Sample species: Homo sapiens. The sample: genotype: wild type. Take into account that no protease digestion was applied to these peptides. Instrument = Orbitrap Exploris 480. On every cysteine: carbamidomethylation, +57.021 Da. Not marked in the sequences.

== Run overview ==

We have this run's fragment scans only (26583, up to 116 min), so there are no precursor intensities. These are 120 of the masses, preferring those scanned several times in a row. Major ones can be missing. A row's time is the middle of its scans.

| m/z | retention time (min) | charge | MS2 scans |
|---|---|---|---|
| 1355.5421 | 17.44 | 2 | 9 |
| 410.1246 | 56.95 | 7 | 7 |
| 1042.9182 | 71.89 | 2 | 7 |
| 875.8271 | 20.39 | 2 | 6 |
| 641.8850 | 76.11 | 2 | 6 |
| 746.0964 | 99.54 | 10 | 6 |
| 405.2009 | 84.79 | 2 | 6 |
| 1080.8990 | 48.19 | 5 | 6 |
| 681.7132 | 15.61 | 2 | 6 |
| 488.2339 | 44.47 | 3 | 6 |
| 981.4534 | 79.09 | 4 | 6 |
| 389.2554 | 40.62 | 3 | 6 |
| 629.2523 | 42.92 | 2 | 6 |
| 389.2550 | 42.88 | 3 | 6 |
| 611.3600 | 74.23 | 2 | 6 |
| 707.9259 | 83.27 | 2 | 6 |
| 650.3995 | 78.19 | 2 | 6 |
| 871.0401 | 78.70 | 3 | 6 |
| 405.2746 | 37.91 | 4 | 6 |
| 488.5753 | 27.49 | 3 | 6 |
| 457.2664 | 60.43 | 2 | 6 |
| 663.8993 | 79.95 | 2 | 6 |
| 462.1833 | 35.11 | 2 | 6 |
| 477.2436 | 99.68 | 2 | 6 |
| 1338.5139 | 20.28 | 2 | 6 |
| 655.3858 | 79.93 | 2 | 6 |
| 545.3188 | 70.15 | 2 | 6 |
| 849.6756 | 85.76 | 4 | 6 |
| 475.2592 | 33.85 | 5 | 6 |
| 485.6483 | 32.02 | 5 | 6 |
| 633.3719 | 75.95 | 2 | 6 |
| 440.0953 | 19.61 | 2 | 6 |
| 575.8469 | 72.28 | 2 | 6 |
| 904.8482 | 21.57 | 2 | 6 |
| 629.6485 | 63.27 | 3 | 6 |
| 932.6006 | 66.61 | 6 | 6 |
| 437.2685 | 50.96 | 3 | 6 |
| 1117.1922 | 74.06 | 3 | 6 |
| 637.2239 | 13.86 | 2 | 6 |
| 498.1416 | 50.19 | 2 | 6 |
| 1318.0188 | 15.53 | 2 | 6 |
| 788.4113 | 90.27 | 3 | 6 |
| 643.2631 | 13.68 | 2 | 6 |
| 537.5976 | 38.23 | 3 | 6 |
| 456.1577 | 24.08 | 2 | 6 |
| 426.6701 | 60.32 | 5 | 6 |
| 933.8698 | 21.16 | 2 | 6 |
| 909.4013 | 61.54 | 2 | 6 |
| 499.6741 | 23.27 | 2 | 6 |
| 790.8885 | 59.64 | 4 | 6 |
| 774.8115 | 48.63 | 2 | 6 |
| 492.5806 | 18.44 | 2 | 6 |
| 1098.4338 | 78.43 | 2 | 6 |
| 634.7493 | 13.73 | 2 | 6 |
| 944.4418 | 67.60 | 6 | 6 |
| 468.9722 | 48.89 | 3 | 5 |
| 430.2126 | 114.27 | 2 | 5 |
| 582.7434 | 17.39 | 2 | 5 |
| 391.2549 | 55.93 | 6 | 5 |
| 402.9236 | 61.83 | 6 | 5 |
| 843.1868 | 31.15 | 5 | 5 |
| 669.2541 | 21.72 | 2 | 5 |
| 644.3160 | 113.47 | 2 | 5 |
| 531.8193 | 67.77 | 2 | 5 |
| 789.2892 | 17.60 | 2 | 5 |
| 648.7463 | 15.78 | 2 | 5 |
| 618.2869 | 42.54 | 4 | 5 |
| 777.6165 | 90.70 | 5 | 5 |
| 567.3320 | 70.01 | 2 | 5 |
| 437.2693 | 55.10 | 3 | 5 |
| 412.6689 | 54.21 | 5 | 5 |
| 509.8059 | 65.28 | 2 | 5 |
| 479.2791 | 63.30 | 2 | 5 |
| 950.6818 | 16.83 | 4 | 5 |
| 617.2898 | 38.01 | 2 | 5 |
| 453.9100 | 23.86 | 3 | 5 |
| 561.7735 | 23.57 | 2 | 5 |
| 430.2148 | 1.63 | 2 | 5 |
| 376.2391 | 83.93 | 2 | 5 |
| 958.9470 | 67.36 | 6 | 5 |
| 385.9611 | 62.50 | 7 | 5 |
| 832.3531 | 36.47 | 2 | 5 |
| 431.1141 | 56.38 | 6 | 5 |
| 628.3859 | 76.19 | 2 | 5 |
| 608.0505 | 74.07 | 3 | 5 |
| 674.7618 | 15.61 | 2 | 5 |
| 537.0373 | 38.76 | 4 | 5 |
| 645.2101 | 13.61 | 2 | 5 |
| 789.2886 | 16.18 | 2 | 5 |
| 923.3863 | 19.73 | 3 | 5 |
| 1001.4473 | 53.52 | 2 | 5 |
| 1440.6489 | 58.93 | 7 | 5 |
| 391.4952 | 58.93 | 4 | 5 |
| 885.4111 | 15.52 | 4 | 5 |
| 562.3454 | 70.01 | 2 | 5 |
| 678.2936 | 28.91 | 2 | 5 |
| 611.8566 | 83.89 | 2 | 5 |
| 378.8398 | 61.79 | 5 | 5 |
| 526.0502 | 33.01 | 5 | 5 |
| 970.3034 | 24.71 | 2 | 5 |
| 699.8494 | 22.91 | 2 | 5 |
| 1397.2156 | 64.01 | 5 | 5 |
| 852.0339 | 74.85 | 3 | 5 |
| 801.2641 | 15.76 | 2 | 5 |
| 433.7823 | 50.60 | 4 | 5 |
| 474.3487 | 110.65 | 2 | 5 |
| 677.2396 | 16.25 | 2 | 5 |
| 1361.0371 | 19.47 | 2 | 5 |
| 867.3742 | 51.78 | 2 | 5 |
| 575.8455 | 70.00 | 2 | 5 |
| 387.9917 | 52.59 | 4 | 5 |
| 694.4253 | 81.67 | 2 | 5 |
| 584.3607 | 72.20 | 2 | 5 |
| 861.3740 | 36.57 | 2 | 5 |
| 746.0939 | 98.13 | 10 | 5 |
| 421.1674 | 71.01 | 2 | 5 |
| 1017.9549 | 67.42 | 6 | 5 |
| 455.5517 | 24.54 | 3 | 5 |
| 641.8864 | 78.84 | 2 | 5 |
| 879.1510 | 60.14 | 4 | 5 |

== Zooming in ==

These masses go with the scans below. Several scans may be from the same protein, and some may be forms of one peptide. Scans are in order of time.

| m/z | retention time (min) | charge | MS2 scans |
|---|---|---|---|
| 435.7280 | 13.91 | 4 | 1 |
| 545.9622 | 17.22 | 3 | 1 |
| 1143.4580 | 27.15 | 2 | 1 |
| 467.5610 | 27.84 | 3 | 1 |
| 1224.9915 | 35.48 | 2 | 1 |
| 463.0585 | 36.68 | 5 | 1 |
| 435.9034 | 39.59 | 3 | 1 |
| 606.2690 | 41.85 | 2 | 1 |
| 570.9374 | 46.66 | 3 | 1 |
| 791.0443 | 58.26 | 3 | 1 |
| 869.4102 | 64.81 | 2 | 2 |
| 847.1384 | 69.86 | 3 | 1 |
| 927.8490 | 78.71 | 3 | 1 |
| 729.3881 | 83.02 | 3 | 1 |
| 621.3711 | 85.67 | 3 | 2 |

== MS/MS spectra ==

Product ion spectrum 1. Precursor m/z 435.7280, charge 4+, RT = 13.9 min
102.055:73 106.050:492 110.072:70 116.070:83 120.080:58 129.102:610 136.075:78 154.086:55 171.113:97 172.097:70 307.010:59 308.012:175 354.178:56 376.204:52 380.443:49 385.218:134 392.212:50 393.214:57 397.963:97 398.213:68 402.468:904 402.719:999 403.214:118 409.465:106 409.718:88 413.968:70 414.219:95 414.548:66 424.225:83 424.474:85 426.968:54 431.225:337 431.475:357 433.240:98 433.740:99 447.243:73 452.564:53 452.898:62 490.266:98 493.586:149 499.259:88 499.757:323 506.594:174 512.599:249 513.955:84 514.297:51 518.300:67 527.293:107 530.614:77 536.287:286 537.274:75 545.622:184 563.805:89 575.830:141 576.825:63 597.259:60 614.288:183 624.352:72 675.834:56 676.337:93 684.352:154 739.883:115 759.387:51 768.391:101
Fragment assignments: 106.050 [y1], 136.075 [Imm-Y], 376.204 [y10^3], 385.218 [b3], 414.548 [y11^3], 431.225 [p-H2O^4], 431.475 [p-NH3^4], 452.564 [y12^3], 452.898 [y12^3 13C], 493.586 [b12^3], 499.259 [b4], 499.757 [y9^2], 512.599 [b13^3], 545.622 [b14^3], 563.805 [y10^2], 597.259 [b5-NH3], 614.288 [b5], 675.834 [b11^2], 739.883 [b12^2], 759.387 [b13-H2O^2], 768.391 [b13^2]
First choice: LRDNDKTRYMGKGVS (confidence 0.99)
Protein: Alpha-enolase (ENO1, P06733)

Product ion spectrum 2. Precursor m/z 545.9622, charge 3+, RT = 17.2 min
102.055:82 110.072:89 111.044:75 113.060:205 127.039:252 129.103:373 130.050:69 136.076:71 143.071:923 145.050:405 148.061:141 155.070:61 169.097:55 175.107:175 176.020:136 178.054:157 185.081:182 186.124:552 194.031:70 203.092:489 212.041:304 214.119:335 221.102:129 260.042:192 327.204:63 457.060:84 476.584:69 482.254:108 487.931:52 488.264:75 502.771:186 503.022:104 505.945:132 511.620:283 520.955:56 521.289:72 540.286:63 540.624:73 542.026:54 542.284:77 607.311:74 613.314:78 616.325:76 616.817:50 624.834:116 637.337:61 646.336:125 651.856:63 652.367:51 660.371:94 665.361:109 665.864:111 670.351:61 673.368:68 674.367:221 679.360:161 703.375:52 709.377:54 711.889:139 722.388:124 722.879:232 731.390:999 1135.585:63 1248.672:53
Fragment assignments: 102.055 [Imm-E], 136.076 [Imm-Y], 175.107 [y2], 186.124 [a2], 214.119 [b2], 327.204 [b3], 540.286 [p-NH3^3], 540.624 [p-NH3^3 13C], 646.336 [y12-H2O^2], 665.361 [b12-H2O^2], 665.864 [b12-H2O^2 13C], 674.367 [b12^2], 703.375 [y13-NH3^2], 711.889 [y13^2], 722.388 [b13-H2O^2], 722.879 [b13-NH3^2], 731.390 [b13^2]
First choice: NVIKEKYGKDATNVG (confidence 0.90)
Protein: Alpha-enolase (ENO1, P06733)

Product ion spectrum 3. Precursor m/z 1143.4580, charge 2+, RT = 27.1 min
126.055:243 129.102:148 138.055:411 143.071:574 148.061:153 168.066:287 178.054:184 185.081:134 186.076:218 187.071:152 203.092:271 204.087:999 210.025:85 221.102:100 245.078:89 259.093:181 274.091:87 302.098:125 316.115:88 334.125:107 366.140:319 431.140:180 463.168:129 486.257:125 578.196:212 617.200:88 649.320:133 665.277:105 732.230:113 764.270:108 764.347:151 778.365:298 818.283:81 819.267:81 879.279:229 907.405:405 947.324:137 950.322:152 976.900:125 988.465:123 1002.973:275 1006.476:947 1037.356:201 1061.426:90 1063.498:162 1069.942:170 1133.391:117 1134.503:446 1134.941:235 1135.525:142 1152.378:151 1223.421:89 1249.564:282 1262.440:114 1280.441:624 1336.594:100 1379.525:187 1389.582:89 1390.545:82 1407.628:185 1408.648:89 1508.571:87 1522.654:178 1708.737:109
Fragment assignments: 148.061 [y1], 187.071 [internal AD], 245.078 [internal ED], 259.093 [y2-H2O], 302.098 [internal DGE], 316.115 [y3-H2O], 334.125 [y3], 431.140 [internal GEDE], 463.168 [y4], 486.257 [b4], 578.196 [y5], 649.320 [b5], 778.365 [b6], 879.279 [y8], 907.405 [b7], 950.322 [y9], 976.900 [b18^2], 988.465 [b8-H2O], 1006.476 [b8], 1037.356 [y10], 1061.426 [b20-NH3^2], 1063.498 [b9], 1069.942 [b20^2], 1134.941 [p-NH3^2], 1152.378 [y11], 1223.421 [y12], 1249.564 [b11], 1262.440 [y13-H2O], 1280.441 [y13], 1336.594 [b12], 1379.525 [y14], 1407.628 [b13], 1508.571 [y15], 1522.654 [b14], 1708.737 [b16]
First choice: LEKDYEEVGADSADGEDEGEE (confidence 0.99)
Protein: Tubulin alpha-1C chain (TUBA1C, Q9BQE3)

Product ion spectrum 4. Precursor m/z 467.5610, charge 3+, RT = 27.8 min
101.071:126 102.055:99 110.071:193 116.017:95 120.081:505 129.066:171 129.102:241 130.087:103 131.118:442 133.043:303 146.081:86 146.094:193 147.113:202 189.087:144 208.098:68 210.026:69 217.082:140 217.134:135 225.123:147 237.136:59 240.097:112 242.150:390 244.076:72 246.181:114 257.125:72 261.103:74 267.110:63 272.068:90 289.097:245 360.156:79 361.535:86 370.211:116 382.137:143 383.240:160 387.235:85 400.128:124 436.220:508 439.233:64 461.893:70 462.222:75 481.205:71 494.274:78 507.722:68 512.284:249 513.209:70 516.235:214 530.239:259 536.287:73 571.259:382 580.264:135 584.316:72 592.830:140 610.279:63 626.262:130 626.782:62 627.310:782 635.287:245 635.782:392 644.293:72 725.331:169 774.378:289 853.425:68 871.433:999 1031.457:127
Fragment assignments: 101.071 [Imm-Q], 102.055 [Imm-E], 110.071 [Imm-H], 120.081 [Imm-F], 129.102 [y1-H2O], 130.087 [y1-NH3], 133.043 [Imm-C(cam)], 147.113 [y1], 225.123 [b2-NH3], 237.136 [internal HV], 242.150 [b2], 246.181 [y2], 257.125 [internal QQ], 261.103 [internal QC-CO], 267.110 [internal EH], 289.097 [internal QC], 360.156 [internal PFD], 370.211 [b3], 382.137 [internal DEH], 383.240 [y3], 436.220 [y7^2], 481.205 [internal DEHV], 494.274 [y4-H2O], 507.722 [y8-NH3^2], 512.284 [y4], 513.209 [b4-NH3], 516.235 [y8^2], 530.239 [b4], 571.259 [y9-H2O^2], 580.264 [y9^2], 610.279 [y5-NH3], 626.262 [internal PFDEH], 627.310 [y5], 635.287 [y10-H2O^2], 635.782 [y10-NH3^2], 644.293 [y10^2], 725.331 [internal PFDEHV], 774.378 [y6], 853.425 [y7-H2O], 871.433 [y7], 1031.457 [y8]
First choice: LQQCPFDEHVK (confidence 0.90); else LAESEPMICHTL (confidence 0.05)
The fragments do not clearly separate these candidates.

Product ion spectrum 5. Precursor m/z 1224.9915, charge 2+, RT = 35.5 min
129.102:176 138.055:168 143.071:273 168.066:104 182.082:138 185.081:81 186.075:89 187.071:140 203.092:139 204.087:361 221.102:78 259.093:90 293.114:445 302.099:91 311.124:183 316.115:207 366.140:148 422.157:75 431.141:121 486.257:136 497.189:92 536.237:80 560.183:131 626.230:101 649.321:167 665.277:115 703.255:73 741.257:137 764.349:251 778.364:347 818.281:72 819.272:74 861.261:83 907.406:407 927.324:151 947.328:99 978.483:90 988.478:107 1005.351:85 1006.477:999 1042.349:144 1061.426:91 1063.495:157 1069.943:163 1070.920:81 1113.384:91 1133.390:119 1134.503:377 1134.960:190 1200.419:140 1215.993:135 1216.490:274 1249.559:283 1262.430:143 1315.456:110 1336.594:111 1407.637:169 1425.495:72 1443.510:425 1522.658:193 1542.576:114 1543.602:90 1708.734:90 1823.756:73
Compared with scan 3, the neutral mass is about 163.07 Da heavier. The peaks in common include scan 3's b7, b8, b9, b11, b12, b13, b14 and b16. Shifted by that mass: that scan's y1 to 311.124 (y2 here), y3 to 497.189 (y4 here), y4 to 626.230 (y5 here), y5 to 741.257 (y6 here), y8 to 1042.349 (y9 here).
Fragment assignments: 182.082 [y1], 187.071 [internal AD], 259.093 [internal EE], 293.114 [y2-H2O], 302.099 [internal DGE], 311.124 [y2], 316.115 [internal EGE], 422.157 [y3-H2O], 431.141 [internal GEDE], 486.257 [b4], 497.189 [y4], 536.237 [internal EKDY], 626.230 [y5], 649.321 [b5], 741.257 [y6], 778.364 [b6], 907.406 [b7], 927.324 [y8], 978.483 [a8], 1006.477 [b8], 1042.349 [y9], 1061.426 [b20-NH3^2], 1063.495 [b9], 1113.384 [y10], 1200.419 [y11], 1215.993 [p-H2O^2], 1216.490 [p-H2O^2 13C], 1249.559 [b11], 1315.456 [y12], 1336.594 [b12], 1407.637 [b13], 1425.495 [y14-H2O], 1443.510 [y14], 1522.658 [b14], 1542.576 [y15], 1708.734 [b16], 1823.756 [b17]
First choice: LEKDYEEVGADSADGEDEGEEY (confidence 0.99)
Protein: Tubulin alpha-1C chain (TUBA1C, Q9BQE3)

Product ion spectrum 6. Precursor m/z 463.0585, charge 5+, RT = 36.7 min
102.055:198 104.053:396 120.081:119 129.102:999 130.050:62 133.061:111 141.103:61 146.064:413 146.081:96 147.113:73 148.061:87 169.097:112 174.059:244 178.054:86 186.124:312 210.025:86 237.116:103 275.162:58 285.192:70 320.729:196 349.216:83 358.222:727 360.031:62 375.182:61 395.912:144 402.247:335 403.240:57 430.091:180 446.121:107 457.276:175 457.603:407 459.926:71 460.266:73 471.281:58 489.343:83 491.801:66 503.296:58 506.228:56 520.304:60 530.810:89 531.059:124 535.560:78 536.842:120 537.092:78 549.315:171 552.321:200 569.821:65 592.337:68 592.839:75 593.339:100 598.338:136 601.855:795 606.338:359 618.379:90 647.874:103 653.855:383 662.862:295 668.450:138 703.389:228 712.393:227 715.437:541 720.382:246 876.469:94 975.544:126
Fragment assignments: 102.055 [Imm-E], 104.053 [Imm-M], 129.102 [y1-H2O], 146.064 [a1], 147.113 [y1], 174.059 [b1], 349.216 [y6-H2O^2], 358.222 [y6^2], 489.343 [y4], 491.801 [y9^2], 618.379 [y5], 715.437 [y6]
First choice: [Acetyl]-MEGVEEKKKEVPAVPETLKK (confidence 0.90)
Protein: Large ribosomal subunit protein uL30 (RPL7, P18124)
Likely interfering peptide: GKVKVGVNGFGRIG (3+, m/z 463.28): 186.124 [b2], 285.192 [b3], 402.247 [y4], 549.315 [y5], 606.338 [y6], 668.450 [b7], 720.382 [y7], 876.469 [y9], 975.544 [y10]

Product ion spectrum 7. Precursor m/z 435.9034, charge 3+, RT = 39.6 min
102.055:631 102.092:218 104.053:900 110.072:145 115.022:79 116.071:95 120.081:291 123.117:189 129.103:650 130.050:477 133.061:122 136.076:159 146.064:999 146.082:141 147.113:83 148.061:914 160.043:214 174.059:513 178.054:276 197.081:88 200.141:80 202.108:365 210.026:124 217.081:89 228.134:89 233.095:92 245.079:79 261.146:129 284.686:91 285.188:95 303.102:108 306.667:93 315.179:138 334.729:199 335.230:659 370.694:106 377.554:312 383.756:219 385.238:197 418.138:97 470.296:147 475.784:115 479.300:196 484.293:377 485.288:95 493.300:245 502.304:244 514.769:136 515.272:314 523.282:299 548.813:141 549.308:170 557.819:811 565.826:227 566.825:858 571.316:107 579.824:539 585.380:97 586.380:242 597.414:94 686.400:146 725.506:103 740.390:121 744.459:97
Fragment assignments: 102.055 [Imm-E], 104.053 [Imm-M], 130.050 [y1-H2O], 146.064 [a1], 148.061 [y1], 174.059 [b1], 200.141 [internal IN-CO], 228.134 [internal IN], 261.146 [y2], 303.102 [b2], 493.300 [y8-H2O^2], 502.304 [y8^2], 514.769 [b8-NH3^2], 523.282 [b8^2], 557.819 [y9-H2O^2], 566.825 [y9^2], 571.316 [b9-NH3^2], 579.824 [b9^2], 744.459 [y6]
First choice: [Acetyl]-MEMKKKINLE (confidence 0.99)
Protein: Acidic leucine-rich nuclear phosphoprotein 32 family member E (ANP32E, Q9BTT0)

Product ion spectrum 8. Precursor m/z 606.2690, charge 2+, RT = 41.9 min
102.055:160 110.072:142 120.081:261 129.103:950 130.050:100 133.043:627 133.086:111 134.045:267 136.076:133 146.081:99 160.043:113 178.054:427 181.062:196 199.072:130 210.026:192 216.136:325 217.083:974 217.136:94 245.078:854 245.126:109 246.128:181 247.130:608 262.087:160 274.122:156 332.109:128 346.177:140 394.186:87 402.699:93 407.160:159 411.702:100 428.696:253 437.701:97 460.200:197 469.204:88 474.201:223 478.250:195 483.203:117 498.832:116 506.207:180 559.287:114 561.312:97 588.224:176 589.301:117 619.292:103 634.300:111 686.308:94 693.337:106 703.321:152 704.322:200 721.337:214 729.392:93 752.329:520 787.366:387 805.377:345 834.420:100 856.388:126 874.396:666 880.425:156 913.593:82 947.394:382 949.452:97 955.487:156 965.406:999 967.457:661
Fragment assignments: 102.055 [Imm-E], 120.081 [Imm-F], 133.043 [Imm-C(cam)], 134.045 [y1], 216.136 [internal SK], 217.083 [a2], 245.078 [b2], 246.128 [internal CL-CO], 247.130 [y2], 262.087 [internal TC], 274.122 [internal CL], 332.109 [b3], 346.177 [internal PFT], 394.186 [b7-H2O^2], 407.160 [y3], 460.200 [b4], 474.201 [b8-H2O^2], 483.203 [b8^2], 506.207 [internal PFTC], 619.292 [internal PFTCL], 704.322 [b6], 752.329 [y6], 787.366 [b7-H2O], 805.377 [b7], 880.425 [y7], 947.394 [b8-H2O], 949.452 [y8-H2O], 965.406 [b8], 967.457 [y8]
First choice: DESKPFTCLD (confidence 0.99)
Protein: Glucosidase 2 subunit beta (PRKCSH, P14314)

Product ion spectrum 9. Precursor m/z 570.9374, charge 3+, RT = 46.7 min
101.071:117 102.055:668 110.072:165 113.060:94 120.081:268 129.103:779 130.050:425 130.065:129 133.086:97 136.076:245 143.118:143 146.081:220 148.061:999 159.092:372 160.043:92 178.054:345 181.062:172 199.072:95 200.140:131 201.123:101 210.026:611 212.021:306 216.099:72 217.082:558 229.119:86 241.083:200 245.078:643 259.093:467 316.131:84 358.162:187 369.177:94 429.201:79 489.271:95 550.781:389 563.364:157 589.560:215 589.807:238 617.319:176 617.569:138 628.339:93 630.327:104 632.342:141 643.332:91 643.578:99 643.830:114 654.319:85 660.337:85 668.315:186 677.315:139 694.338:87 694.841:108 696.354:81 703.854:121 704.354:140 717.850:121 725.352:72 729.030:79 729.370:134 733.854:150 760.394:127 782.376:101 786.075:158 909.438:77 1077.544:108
Fragment assignments: 102.055 [Imm-E], 130.050 [y1-H2O], 136.076 [Imm-Y], 148.061 [y1], 159.092 [Imm-W], 217.082 [a2], 245.078 [b2], 259.093 [y2-H2O], 358.162 [b3], 429.201 [b4], 668.315 [b11^2], 677.315 [y11^2], 717.850 [b12^2], 725.352 [y12-NH3^2], 782.376 [b13^2]
First choice: DEIAKYDGKWEVEE (confidence 0.90)
Protein: Calnexin (CANX, P27824)

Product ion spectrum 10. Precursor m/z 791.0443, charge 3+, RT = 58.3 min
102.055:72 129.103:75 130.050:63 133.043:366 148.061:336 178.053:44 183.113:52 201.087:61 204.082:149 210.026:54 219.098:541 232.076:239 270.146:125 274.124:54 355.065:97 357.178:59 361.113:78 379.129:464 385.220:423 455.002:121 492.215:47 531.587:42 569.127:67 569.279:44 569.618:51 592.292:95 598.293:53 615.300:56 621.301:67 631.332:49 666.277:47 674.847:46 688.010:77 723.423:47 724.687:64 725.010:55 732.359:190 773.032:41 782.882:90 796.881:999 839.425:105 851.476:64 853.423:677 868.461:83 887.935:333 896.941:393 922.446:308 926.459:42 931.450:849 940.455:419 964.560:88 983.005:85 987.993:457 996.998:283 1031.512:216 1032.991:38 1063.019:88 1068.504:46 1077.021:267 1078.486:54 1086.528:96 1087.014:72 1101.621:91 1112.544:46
Fragment assignments: 102.055 [Imm-E], 130.050 [y1-H2O], 133.043 [Imm-C(cam)], 148.061 [y1], 201.087 [y2-H2O], 204.082 [internal CA-CO], 219.098 [y2], 232.076 [internal CA], 274.124 [internal LC], 379.129 [y3], 385.220 [b3], 492.215 [y4], 631.332 [b10^2], 666.277 [y6], 674.847 [b11^2], 723.423 [b6], 732.359 [b12^2], 796.881 [b13^2], 851.476 [b7], 853.423 [b14^2], 887.935 [b15-H2O^2], 896.941 [b15^2], 931.450 [b16-H2O^2], 940.455 [b16^2], 964.560 [b8], 987.993 [b17-H2O^2], 996.998 [b17^2], 1068.504 [b18-NH3^2], 1077.021 [b18^2], 1101.621 [b9]
First choice: RLDPQLQLHCSDEISSLCAE (confidence 0.99)
Protein: Golgi apparatus protein 1 (GLG1, Q92896)

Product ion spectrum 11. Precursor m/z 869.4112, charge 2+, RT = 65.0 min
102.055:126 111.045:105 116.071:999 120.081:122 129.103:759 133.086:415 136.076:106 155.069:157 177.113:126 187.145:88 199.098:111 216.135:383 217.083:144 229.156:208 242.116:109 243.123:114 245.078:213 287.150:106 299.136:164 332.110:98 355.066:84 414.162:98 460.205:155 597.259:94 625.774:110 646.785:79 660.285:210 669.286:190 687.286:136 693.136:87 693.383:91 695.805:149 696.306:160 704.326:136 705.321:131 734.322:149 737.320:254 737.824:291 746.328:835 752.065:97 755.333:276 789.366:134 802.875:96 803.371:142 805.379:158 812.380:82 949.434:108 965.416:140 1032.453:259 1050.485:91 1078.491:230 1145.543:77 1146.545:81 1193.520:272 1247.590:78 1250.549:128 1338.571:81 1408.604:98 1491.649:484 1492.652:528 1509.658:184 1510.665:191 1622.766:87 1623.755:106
Compared with scan 8, the neutral mass is about 526.28 Da heavier. The peaks in common include that scan's b2, b3, b4, b6, b7 and b8.
Fragment assignments: 102.055 [Imm-E], 116.071 [y1], 120.081 [Imm-F], 216.135 [internal SK], 217.083 [a2], 229.156 [y2], 245.078 [b2], 332.110 [b3], 460.205 [b4], 597.259 [b10^2], 625.774 [b11^2], 660.285 [b12-H2O^2], 669.286 [b12^2], 695.805 [b13-H2O^2], 696.306 [b13-H2O^2 13C], 704.326 [b6], 734.322 [internal PFTCLD], 746.328 [b14-H2O^2], 755.333 [b14^2], 802.875 [b15-H2O^2], 803.371 [b15-H2O^2 13C], 805.379 [b7], 965.416 [b8], 1078.491 [b9], 1193.520 [b10], 1250.549 [b11], 1408.604 [b13], 1491.649 [b14-H2O], 1492.652 [b14-H2O 13C], 1509.658 [b14], 1510.665 [b14 13C]
First choice: DESKPFTCLDGSATIP (confidence 0.99)
Protein: Glucosidase 2 subunit beta (PRKCSH, P14314)

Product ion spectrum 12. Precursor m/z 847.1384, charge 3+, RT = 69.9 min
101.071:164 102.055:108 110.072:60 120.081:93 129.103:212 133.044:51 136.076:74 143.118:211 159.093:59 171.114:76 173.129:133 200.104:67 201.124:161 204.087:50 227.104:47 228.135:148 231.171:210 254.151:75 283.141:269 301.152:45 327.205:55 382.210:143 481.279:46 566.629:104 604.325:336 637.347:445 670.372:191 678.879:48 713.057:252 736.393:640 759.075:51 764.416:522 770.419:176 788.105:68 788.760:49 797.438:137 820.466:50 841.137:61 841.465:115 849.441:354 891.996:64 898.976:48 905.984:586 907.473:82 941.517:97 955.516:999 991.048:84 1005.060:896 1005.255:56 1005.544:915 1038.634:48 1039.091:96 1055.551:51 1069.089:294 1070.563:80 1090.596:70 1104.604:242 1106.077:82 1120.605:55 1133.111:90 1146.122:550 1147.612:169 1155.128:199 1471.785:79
Fragment assignments: 101.071 [Imm-Q], 102.055 [Imm-E], 200.104 [internal QA], 201.124 [b3^2], 227.104 [internal PE], 228.135 [internal VQ], 231.171 [y2], 283.141 [internal QAT-H2O], 301.152 [internal QAT], 327.205 [internal VVQ], 670.372 [b11-NH3^2], 678.879 [b11^2], 736.393 [b12^2], 841.137 [p-H2O^3], 841.465 [p-NH3^3], 849.441 [b14^2], 905.984 [b15^2], 955.516 [b16^2], 1005.060 [b17^2], 1069.089 [b18^2], 1104.604 [b19^2], 1146.122 [b20-H2O^2], 1155.128 [b20^2], 1471.785 [b12]
First choice: LRMVQSKRDIEDPEIVVQATVL (confidence 0.90)
Protein: Pyridoxal kinase (PDXK, O00764)

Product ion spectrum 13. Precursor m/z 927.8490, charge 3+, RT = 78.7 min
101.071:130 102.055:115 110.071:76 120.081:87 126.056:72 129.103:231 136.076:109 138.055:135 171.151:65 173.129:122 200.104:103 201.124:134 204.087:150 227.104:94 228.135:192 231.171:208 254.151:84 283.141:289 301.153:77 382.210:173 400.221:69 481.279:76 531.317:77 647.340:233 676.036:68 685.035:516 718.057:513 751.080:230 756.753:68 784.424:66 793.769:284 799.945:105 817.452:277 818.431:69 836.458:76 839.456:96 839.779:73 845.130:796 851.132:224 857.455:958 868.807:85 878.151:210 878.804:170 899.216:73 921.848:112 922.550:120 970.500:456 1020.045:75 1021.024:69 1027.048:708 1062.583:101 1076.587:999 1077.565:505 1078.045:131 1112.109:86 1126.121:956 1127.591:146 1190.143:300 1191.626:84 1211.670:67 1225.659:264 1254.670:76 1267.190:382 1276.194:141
Relative to scan 12, the neutral mass is about 242.13 Da heavier. Recurring here: scan 12's y2. Shifted by that mass, divided by the ion's charge: scan 12's b11^2 to 799.945 (b13^2 here), b12^2 to 857.455 (b14^2 here), b14^2 to 970.500 (b16^2 here), b15^2 to 1027.048 (b17^2 here), b16^2 to 1076.587 (b18^2 here).
Fragment assignments: 101.071 [Imm-Q], 102.055 [Imm-E], 173.129 [internal TV-CO], 200.104 [internal QA], 201.124 [internal TV], 227.104 [internal PE], 228.135 [internal VQ], 231.171 [y2], 283.141 [internal QAT-H2O], 301.153 [internal QAT], 400.221 [internal VQAT], 531.317 [y5], 799.945 [b13^2], 857.455 [b14^2], 921.848 [p-H2O^3], 970.500 [b16^2], 1027.048 [b17^2], 1076.587 [b18^2], 1126.121 [b19^2], 1190.143 [b20^2], 1225.659 [b21^2], 1267.190 [b22-H2O^2], 1276.194 [b22^2]
First choice: LELRMVQSKRDIEDPEIVVQATVL (confidence 0.90)
Protein: Pyridoxal kinase (PDXK, O00764)

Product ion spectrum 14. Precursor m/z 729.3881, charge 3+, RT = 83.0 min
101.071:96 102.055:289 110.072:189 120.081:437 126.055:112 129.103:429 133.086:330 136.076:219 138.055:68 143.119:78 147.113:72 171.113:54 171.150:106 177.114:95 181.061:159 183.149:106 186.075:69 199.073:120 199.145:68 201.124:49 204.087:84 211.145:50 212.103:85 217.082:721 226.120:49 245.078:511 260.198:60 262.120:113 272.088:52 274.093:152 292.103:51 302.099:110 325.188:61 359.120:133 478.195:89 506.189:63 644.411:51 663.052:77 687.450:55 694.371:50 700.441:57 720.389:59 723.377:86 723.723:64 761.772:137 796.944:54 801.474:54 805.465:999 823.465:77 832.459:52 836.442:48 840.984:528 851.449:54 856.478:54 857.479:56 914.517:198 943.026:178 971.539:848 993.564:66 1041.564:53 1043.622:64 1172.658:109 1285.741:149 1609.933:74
Fragment assignments: 102.055 [Imm-E], 120.081 [Imm-F], 129.103 [y1-H2O], 143.119 [internal GL-CO], 147.113 [y1], 171.113 [internal GL], 212.103 [internal PN], 217.082 [a2], 245.078 [b2], 260.198 [y2], 262.120 [internal GGF], 302.099 [b3], 325.188 [internal PNI], 359.120 [b4], 478.195 [a5], 506.189 [b5], 723.377 [p-H2O^3], 796.944 [y14-NH3^2], 801.474 [y7], 805.465 [y14^2], 840.984 [y15^2], 914.517 [y16^2], 943.026 [y17^2], 971.539 [y18^2], 1043.622 [y9], 1172.658 [y10], 1285.741 [y11], 1609.933 [y14]
First choice: DEGGFAPNILENKEGLELLK (confidence 0.99)
Protein: Alpha-enolase (ENO1, P06733)

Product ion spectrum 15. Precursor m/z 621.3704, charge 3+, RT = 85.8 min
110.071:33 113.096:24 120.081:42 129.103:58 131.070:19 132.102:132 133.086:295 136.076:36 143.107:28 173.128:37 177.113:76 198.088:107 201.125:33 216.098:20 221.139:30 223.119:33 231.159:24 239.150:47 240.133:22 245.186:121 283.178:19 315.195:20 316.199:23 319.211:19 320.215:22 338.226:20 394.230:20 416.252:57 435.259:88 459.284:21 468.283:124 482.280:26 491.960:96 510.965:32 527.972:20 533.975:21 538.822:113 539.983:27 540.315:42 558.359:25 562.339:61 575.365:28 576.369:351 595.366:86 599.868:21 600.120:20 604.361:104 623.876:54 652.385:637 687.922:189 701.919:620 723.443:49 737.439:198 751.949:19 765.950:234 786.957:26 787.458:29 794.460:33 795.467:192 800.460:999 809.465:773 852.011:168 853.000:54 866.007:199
Fragment assignments: 132.102 [y1], 173.128 [internal SI-CO], 198.088 [internal AGS-H2O], 201.125 [internal SI], 216.098 [internal AGS], 221.139 [b4^2], 245.186 [y2], 482.280 [b10^2], 538.822 [b11^2], 595.366 [b12^2], 623.876 [b13^2], 652.385 [b14^2], 701.919 [b15^2], 737.439 [b16^2], 765.950 [b17^2], 800.460 [b18-H2O^2], 809.465 [b18^2], 866.007 [b19^2]
First choice: GRRAGPVPTAIIGGVAGSIL (confidence 0.99)
Protein: Nectin-1 (NECTIN1, Q15223)

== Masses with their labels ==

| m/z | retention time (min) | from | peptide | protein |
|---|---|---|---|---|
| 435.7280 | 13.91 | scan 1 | LRDNDKTRYMGKGVS | ENO1 |
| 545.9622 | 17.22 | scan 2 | NVIKEKYGKDATNVG | ENO1 |
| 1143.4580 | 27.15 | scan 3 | LEKDYEEVGADSADGEDEGEE | TUBA1C |
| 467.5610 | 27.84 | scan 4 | LQQCPFDEHVK | - |
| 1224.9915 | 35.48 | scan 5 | LEKDYEEVGADSADGEDEGEEY | TUBA1C |
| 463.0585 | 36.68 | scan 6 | [Acetyl]-MEGVEEKKKEVPAVPETLKK | RPL7 |
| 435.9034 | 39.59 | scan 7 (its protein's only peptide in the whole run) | [Acetyl]-MEMKKKINLE | ANP32E (rests on one peptide) |
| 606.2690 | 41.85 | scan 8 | DESKPFTCLD | PRKCSH |
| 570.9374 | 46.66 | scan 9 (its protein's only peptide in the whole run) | DEIAKYDGKWEVEE | CANX (rests on one peptide) |
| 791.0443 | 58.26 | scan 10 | RLDPQLQLHCSDEISSLCAE | GLG1 |
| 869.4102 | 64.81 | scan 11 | DESKPFTCLDGSATIP | PRKCSH |
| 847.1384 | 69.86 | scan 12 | LRMVQSKRDIEDPEIVVQATVL | PDXK |
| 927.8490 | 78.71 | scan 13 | LELRMVQSKRDIEDPEIVVQATVL | PDXK |
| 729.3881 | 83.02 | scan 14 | DEGGFAPNILENKEGLELLK | ENO1 |
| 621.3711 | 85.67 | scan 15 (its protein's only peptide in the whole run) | GRRAGPVPTAIIGGVAGSIL | NECTIN1 (rests on one peptide) |

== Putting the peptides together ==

- Scans 1, 2 and 14: 3 peptides of Alpha-enolase (ENO1, P06733). These scans cover residues 49-63 and 194-228 of its 434 residues.
- Scans 3 and 5: 2 peptides of Tubulin alpha-1C chain (TUBA1C, Q9BQE3). These scans cover residues 428-449 of its 449 residues.
- Scans 8 and 11: 2 peptides of Glucosidase 2 subunit beta (PRKCSH, P14314). These scans cover residues 32-47 of its 528 residues.
- Scans 12 and 13: 2 peptides of Pyridoxal kinase (PDXK, O00764). These scans cover residues 289-312 of its 312 residues.